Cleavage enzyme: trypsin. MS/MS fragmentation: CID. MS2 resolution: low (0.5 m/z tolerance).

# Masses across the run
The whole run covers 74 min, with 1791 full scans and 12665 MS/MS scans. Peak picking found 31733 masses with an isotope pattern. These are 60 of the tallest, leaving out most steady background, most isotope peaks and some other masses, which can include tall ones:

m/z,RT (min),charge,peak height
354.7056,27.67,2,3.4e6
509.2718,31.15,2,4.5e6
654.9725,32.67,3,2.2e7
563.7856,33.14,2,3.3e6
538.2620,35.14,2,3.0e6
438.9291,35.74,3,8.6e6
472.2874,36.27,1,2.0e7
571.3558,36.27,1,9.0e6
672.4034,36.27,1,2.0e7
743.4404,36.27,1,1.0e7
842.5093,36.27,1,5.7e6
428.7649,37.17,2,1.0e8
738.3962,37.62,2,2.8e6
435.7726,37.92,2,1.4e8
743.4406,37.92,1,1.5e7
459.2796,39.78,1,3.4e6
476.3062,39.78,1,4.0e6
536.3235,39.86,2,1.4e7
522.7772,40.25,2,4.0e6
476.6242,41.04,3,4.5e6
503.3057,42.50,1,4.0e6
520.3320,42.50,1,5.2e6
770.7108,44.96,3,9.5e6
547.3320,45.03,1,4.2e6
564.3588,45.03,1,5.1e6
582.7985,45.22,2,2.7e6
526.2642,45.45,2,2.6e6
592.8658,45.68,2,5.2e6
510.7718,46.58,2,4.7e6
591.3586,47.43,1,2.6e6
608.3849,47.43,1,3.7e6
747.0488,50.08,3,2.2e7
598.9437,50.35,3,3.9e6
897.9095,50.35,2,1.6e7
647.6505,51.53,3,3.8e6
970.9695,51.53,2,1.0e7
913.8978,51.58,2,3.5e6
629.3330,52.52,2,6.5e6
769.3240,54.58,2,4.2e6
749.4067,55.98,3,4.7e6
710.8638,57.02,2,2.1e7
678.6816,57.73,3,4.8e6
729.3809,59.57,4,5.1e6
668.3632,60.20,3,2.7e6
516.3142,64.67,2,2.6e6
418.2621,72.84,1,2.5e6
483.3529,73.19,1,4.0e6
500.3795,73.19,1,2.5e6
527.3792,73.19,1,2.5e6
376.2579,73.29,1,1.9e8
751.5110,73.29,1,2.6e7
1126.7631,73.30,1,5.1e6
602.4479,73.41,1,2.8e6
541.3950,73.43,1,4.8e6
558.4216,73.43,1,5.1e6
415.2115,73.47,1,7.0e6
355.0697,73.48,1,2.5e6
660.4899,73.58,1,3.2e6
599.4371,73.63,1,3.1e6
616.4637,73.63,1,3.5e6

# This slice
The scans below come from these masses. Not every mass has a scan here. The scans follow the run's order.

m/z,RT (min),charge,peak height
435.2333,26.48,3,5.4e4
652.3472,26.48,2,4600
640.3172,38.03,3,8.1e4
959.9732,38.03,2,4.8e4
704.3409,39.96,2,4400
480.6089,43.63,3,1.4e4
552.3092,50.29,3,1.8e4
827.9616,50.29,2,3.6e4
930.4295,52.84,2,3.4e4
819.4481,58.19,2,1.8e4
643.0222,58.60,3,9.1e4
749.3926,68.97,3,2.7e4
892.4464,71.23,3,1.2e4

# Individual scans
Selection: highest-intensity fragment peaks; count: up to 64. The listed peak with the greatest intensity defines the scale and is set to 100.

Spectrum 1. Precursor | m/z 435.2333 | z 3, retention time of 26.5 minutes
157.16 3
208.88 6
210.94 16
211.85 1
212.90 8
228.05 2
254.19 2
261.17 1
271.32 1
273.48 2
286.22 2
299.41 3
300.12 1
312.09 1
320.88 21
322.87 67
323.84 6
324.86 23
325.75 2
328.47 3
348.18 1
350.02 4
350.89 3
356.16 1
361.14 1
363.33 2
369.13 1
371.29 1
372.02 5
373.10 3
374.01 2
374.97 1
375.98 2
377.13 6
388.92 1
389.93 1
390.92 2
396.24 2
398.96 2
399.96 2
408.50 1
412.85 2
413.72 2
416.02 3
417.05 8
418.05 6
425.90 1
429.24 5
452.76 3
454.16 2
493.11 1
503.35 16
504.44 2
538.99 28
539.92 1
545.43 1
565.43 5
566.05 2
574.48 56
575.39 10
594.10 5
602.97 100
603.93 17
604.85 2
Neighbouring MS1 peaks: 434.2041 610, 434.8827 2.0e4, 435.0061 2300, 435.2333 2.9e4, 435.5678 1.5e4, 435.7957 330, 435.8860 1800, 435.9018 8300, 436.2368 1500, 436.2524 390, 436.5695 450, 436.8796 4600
Fragment assignments: 602.97 y11^2; 574.48 y10^2; 538.99 y9^2; 503.35 y8^2; 452.76 y7^2; 228.05 b3
Rank 1: VGAATETELKER - 85%; alternatively other - 15%

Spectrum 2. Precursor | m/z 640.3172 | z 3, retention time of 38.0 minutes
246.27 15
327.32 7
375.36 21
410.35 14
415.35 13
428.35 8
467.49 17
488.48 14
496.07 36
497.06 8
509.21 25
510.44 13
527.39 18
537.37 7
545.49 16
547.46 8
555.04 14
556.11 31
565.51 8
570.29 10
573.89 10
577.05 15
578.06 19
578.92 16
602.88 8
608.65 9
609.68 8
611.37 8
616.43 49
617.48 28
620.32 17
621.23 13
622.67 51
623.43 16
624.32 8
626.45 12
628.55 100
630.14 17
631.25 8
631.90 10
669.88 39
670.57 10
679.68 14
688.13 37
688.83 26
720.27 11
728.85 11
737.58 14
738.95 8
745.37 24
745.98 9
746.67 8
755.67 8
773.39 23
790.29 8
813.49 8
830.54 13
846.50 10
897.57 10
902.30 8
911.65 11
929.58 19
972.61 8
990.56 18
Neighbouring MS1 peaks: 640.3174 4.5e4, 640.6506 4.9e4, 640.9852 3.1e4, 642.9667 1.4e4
Fragment assignments: 616.43 y5; 688.13 y13^2; 496.07 y9^2; 745.37 y6; 773.39 b7; 375.36 y3; 929.58 b9; 990.56 y9; 527.39 b5-H2O; 467.49 y8^2; 545.49 y10^2 or b5; 246.27 y2; 737.58 y14^2; 488.48 y4; 830.54 b8; 626.45 b6-H2O; 846.50 y7; 573.89 y11^2; 813.49 b8-NH3; 428.35 b4-H2O; 537.37 b11^2; 327.32 b3-H2O
Rank 1: ENTTVVEGVGSTEQIEAR - 99%

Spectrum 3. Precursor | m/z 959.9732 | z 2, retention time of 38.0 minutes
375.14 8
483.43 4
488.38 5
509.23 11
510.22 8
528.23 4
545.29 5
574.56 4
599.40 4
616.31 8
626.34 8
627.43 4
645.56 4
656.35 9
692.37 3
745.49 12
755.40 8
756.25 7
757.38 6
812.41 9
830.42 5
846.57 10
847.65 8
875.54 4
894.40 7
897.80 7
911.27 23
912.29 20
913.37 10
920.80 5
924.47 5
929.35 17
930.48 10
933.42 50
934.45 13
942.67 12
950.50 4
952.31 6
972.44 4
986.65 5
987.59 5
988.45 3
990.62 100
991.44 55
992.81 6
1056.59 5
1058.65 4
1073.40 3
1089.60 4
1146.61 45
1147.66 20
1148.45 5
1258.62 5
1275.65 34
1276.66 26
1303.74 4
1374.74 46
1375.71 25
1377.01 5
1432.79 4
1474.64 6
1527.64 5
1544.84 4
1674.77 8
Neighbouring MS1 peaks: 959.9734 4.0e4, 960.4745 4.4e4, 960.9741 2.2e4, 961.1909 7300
The same neutral mass as scan 2, at another charge and at about the same time. The peaks in common include that scan's b8, b9, y3, y4, y6, y7 and y9.
Fragment assignments: 990.62 y9; 991.44 y9+i; 933.42 y8; 1374.74 y13; 1146.61 y11; 1275.65 y12; 1276.66 y12+i; 1375.71 y13+i; 1147.66 y11+i; 929.35 b9; 934.45 y8+i; 745.49 y6; 930.48 b9+i; 846.57 y7; 812.41 b8-H2O; 626.34 b6-H2O; 375.14 y3; 755.40 b7-H2O; 830.42 b8; 1258.62 y12-NH3; 1527.64 b15-NH3; 986.65 b10; 488.38 y4; 1056.59 b11-NH3; 545.29 b5; 1303.74 b13; 599.40 y5-NH3; 972.44 y9-H2O; 1544.84 b15; 528.23 b5-NH3; 1089.60 y10; 1073.40 b11
Rank 1: ENTTVVEGVGSTEQIEAR - 99%

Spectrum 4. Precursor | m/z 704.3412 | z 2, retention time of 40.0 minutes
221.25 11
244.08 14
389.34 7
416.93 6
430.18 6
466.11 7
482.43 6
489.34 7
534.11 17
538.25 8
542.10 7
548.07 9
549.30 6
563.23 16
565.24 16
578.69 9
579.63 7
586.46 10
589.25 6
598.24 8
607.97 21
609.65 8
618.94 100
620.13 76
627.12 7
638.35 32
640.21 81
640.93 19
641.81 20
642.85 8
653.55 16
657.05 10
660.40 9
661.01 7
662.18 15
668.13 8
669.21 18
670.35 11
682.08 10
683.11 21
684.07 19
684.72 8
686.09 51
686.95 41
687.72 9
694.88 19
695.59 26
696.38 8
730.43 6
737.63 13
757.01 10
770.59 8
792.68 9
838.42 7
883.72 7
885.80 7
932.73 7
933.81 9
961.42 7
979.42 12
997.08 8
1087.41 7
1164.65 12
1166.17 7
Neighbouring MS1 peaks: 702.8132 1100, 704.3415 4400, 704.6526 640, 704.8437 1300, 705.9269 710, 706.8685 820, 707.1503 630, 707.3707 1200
Fragment assignments: 638.35 y5; 695.59 prec-H2O^2; 244.08 b2; 737.63 y6; 1164.65 y10; 770.59 b7; 961.42 y8-NH3; 416.93 y7-H2O^2; 430.18 b4
Rank 1: NEADQLVFQTDK - 90%

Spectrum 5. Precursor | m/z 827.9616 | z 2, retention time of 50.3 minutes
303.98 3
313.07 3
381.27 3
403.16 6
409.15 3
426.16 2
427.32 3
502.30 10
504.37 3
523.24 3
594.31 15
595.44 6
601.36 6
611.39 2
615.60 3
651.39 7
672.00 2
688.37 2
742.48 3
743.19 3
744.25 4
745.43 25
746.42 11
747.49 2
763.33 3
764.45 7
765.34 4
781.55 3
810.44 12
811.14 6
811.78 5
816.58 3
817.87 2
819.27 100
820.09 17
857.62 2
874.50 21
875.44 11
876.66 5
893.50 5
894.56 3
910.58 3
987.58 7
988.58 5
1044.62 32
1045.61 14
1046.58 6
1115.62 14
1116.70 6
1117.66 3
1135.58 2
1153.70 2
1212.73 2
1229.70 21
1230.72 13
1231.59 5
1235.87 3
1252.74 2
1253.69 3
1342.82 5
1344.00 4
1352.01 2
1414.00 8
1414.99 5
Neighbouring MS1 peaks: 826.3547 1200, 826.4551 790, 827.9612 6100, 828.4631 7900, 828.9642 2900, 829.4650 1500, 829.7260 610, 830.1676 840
Fragment assignments: 819.27 prec-H2O^2; 1044.62 y10; 745.43 y7; 1229.70 y12; 874.50 y8; 594.31 b6-NH3; 1045.61 y10+i; 1115.62 y11; 1230.72 y12+i; 875.44 y8+i; 746.42 y7+i; 502.30 y4; 1414.00 y14; 651.39 b7-NH3; 987.58 y9; 764.45 b8-NH3; 1116.70 y11+i; 601.36 y5; 595.44 b6-NH3+i; 403.16 y3; 1342.82 y13; 893.50 b9-NH3; 1414.99 y14+i; 988.58 y9+i; 1344.00 y13+i; 765.34 b8-NH3+i; 313.07 b3; 781.55 b8; 910.58 b9; 523.24 b5-NH3; 894.56 b9-NH3+i; 1212.73 y12-NH3; 672.00 y13^2; 426.16 b4; 1252.74 b13; 1153.70 b12; 611.39 b6; 688.37 y6; 1135.58 b12-H2O
Rank 1: QIAINAGLEGSVVVER - 99%

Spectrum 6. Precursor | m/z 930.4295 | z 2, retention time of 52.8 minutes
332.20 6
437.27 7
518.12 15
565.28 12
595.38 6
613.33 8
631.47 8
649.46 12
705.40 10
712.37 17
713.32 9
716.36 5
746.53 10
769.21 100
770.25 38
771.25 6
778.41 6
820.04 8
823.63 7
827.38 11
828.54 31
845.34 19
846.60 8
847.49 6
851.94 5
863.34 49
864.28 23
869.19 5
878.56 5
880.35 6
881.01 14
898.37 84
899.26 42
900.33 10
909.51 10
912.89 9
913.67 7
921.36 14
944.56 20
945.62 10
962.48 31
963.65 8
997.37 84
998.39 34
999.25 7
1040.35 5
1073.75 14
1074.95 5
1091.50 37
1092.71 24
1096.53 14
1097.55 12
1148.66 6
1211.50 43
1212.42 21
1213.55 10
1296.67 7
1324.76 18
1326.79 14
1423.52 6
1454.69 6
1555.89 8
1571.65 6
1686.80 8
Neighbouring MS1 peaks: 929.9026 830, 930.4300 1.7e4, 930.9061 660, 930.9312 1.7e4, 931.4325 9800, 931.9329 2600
Fragment assignments: 769.21 y6; 997.37 y8; 898.37 y7; 863.34 b8; 1211.50 y10; 899.26 y7+i; 770.25 y6+i; 1091.50 b10; 998.39 y8+i; 962.48 b9; 828.54 y14^2; 864.28 b8+i; 1212.42 y10+i; 944.56 b9-H2O; 845.34 b8-H2O; 1324.76 y11; 712.37 y5; 518.12 b5-H2O; 1096.53 y9; 921.36 prec-H2O^2; 565.28 y4; 649.46 b6; 1097.55 y9+i; 945.62 b9-H2O+i; 713.32 y5+i; 963.65 b9+i; 437.27 y3; 1148.66 b11; 1423.52 b13; 880.35 y7-H2O
Rank 1: GFTTELDVVEGM[+15.9949]QFDR - 99%

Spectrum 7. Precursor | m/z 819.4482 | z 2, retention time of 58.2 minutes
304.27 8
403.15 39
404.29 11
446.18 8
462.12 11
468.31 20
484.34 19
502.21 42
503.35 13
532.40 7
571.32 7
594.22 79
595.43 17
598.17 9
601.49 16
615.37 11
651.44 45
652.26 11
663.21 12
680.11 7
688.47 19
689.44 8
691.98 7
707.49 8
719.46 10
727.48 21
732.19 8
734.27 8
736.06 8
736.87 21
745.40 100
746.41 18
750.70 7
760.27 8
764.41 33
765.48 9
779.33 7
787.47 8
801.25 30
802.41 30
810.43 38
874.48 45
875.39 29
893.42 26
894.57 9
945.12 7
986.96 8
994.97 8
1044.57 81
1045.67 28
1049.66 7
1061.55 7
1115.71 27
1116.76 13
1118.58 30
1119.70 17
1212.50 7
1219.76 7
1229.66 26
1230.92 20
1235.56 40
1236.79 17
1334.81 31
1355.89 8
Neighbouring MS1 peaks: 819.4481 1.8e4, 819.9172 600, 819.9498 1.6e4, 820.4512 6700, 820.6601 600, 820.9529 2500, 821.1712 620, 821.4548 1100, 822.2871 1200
Compared with scan 5, this peptide measures about 17.03 Da lighter. The peaks in common include that scan's y4, y5, y6, y7, y8, y10, y11 and y12. Moved by the same mass: that scan's b6 to 594.22, b8 to 764.41, b9 to 893.42, b13 to 1235.56.
Fragment assignments: 745.40 y7; 1044.57 y10; 594.22 b6; 874.48 y8; 651.44 b7; 502.21 y4; 1235.56 b13; 403.15 y3; 810.43 prec-H2O^2; 764.41 b8; 1334.81 b14; 1118.58 b12-H2O; 1045.67 y10+i; 1115.71 y11; 1229.66 y12; 893.42 b9; 727.48 y7-H2O; 688.47 y6; 484.34 y4-H2O; 1119.70 b12-H2O+i; 601.49 y5; 503.35 y4+i; 1116.76 y11+i; 404.29 y3+i; 652.26 b7+i; 615.37 y12^2; 765.48 b8+i; 894.57 b9+i; 689.44 y6+i; 707.49 y14^2; 304.27 y2; 1212.50 y12-NH3
Rank 1: [-17.0265]-QIAINAGLEGSVVVER - 99%

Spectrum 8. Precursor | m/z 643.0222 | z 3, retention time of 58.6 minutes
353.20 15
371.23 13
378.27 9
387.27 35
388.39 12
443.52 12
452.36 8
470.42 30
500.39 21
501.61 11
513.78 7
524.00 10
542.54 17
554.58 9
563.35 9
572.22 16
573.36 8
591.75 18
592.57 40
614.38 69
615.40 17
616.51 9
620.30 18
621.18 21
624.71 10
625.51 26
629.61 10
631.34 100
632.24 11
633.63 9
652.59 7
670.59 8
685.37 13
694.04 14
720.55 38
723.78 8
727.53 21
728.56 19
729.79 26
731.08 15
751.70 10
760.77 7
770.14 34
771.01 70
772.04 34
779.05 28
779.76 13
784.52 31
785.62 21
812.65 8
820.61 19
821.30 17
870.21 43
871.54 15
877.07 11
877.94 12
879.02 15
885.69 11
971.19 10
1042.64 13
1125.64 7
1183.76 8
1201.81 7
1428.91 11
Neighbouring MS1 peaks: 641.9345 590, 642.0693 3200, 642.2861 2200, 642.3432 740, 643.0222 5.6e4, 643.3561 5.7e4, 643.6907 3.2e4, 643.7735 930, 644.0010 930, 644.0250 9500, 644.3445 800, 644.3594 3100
Fragment assignments: 771.01 b16^2; 614.38 y5; 870.21 y17-H2O^2; 720.55 y14-H2O^2; 387.27 y3; 784.52 y7; 470.42 b5; 779.05 y15^2; 729.79 y14^2; 500.39 y4; 727.53 y6; 820.61 b17^2; 615.40 y5+i; 572.22 b12^2; 879.02 y17^2; 353.20 b4-H2O; 694.04 y13^2; 1042.64 b11; 371.23 b4; 443.52 y8^2; 388.39 y3+i; 877.07 b18^2; 885.69 y8; 629.61 y12^2; 563.35 b12-H2O^2; 452.36 b5-H2O; 1183.76 y11-NH3; 1125.64 b12-H2O
Rank 1: VASIVAEGDEATGINIVLR - 99%

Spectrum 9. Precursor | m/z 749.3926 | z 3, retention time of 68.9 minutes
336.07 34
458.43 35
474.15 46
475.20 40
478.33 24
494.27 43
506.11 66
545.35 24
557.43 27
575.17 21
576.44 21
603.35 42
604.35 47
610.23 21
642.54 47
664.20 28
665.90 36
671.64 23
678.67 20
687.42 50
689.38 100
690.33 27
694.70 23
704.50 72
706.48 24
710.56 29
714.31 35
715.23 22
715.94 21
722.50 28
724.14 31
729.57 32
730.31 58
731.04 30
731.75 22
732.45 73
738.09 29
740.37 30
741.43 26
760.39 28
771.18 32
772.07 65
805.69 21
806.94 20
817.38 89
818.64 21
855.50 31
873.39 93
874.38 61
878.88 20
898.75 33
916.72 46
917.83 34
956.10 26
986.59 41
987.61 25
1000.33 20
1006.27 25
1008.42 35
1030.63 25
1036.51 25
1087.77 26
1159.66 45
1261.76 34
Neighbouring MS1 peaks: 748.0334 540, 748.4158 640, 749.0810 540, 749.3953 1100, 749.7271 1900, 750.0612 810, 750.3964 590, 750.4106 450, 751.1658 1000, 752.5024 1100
Fragment assignments: 689.38 b6; 873.39 b8; 817.38 y7; 704.50 y6; 772.07 b15^2; 874.38 b8+i; 687.42 y13^2; 474.15 y4; 916.72 y8; 1159.66 y11; 603.35 y5; 986.59 b9; 665.90 b13^2; 1008.42 b19^2; 917.83 y8+i; 760.39 b7; 690.33 b6+i; 1087.77 b10; 1036.51 b20^2; 987.61 b9+i; 706.48 b14-H2O^2; 576.44 b5
Rank 1: AM[+15.9949]LEDIAILTGGEVITEELGR - 99%

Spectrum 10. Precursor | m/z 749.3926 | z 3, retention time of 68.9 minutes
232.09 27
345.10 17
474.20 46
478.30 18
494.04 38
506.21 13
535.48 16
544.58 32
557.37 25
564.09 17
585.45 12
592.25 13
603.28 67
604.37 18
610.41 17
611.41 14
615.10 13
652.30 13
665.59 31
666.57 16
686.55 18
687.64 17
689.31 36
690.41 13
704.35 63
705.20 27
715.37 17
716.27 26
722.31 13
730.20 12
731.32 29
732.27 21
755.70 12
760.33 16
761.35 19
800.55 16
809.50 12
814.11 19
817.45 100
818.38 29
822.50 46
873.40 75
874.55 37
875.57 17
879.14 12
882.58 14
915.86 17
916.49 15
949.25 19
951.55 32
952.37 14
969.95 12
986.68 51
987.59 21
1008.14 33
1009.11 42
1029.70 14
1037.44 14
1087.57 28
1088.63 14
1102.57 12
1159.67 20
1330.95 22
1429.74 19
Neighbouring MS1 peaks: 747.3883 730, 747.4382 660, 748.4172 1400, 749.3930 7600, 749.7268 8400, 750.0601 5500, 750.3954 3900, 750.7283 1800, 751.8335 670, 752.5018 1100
The same precursor as scan 9 and at about the same time. Recurring here: scan 9's b13^2, b19^2, y4, y5, y6, y7, y8 and y11.
Fragment assignments: 817.45 y7; 873.40 b8; 603.28 y5; 704.35 y6; 986.68 b9; 474.20 y4; 822.50 b16^2; 874.55 b8+i; 689.31 b6; 1008.14 b19^2; 951.55 b18^2; 544.58 b10^2; 665.59 b13^2; 818.38 y7+i; 1087.57 b10; 232.09 y2; 705.20 y6+i; 987.59 b9+i; 1159.67 y11; 1429.74 b14; 604.37 y5+i; 345.10 y3 or b6^2; 715.37 b14^2; 760.33 b7; 535.48 b10-H2O^2; 916.49 y8; 1088.63 b10+i; 690.41 b6+i; 592.25 b12-H2O^2; 1102.57 y10
Rank 1: AM[+15.9949]LEDIAILTGGEVITEELGR - 99%

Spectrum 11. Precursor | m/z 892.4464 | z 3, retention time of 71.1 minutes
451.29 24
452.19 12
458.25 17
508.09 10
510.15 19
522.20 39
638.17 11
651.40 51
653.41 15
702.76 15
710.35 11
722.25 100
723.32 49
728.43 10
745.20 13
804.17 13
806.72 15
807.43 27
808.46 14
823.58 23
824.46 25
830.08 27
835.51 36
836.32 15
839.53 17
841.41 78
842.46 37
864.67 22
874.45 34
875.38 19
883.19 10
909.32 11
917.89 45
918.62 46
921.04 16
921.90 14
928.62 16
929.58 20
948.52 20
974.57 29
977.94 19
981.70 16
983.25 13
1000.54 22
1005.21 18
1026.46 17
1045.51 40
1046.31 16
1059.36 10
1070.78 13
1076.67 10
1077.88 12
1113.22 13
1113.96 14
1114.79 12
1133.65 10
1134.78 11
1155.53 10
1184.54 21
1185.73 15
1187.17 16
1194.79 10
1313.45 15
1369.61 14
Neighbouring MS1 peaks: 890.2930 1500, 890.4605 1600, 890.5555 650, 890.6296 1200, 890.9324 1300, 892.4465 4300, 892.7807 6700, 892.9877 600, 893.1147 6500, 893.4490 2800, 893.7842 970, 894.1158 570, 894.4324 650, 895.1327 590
Fragment assignments: 722.25 y6; 841.41 b9; 651.40 y5; 723.32 y6+i; 917.89 y17^2; 1045.51 y20^2; 522.20 y4; 842.46 b9+i; 835.51 y7; 874.45 y16^2; 974.57 y18^2; 824.46 b9-NH3; 451.29 y3; 823.58 b9-H2O; 864.67 b18^2; 948.52 y8; 977.94 b20^2; 921.04 b19^2; 928.62 b10; 836.32 y7+i; 1113.22 b23^2; 1070.78 b12; 1077.88 b22^2; 710.35 b8-H2O; 1076.67 y9; 1194.79 y23^2; 1133.65 y10; 728.43 b8
Rank 1: SSIAQVAAISAADEEVGQLIAEAM[+15.9949]ER - 99%

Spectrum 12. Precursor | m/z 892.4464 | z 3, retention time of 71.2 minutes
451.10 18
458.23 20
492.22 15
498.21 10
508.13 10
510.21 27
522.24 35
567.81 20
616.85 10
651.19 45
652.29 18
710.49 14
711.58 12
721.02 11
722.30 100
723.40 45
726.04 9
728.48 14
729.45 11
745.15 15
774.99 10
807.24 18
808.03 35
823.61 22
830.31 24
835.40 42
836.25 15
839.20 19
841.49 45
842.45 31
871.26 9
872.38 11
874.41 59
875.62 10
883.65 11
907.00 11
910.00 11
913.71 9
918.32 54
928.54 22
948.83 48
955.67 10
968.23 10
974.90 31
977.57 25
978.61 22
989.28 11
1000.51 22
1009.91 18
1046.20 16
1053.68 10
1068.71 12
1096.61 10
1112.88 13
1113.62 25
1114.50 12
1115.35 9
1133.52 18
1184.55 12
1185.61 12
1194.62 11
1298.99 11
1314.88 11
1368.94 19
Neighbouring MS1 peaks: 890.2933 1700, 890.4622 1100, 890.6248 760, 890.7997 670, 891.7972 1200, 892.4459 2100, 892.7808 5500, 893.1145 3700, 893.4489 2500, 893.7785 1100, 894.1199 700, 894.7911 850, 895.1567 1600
The same precursor as scan 11 and at about the same time. Shared peaks include that scan's y5, y6, y7, y10, y16^2, y17^2, y18^2 and y23^2.
Fragment assignments: 722.30 y6; 874.41 y16^2; 918.32 y17^2; 841.49 b9; 651.19 y5; 723.40 y6+i; 835.40 y7; 522.24 y4; 974.90 y18^2; 842.45 b9+i; 977.57 b20^2; 928.54 b10; 839.20 y15^2; 451.10 y3; 1009.91 y19^2; 1133.52 y10; 652.29 y5+i; 836.25 y7+i; 728.48 b8; 1068.71 b22-H2O^2; 1194.62 y23^2; 616.85 y11^2
Rank 1: SSIAQVAAISAADEEVGQLIAEAM[+15.9949]ER - 99%

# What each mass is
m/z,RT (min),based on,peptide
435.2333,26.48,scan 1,VGAATETELKER
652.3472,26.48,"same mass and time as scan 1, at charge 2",VGAATETELKER
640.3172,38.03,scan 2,ENTTVVEGVGSTEQIEAR
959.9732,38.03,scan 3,ENTTVVEGVGSTEQIEAR
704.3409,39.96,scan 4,NEADQLVFQTDK
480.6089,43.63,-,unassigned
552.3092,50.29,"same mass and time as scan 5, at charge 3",QIAINAGLEGSVVVER
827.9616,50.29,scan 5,QIAINAGLEGSVVVER
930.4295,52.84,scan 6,GFTTELDVVEGM[+15.9949]QFDR
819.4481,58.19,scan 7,[-17.0265]-QIAINAGLEGSVVVER
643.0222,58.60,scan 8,VASIVAEGDEATGINIVLR
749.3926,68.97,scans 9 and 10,AM[+15.9949]LEDIAILTGGEVITEELGR
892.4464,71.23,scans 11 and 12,SSIAQVAAISAADEEVGQLIAEAM[+15.9949]ER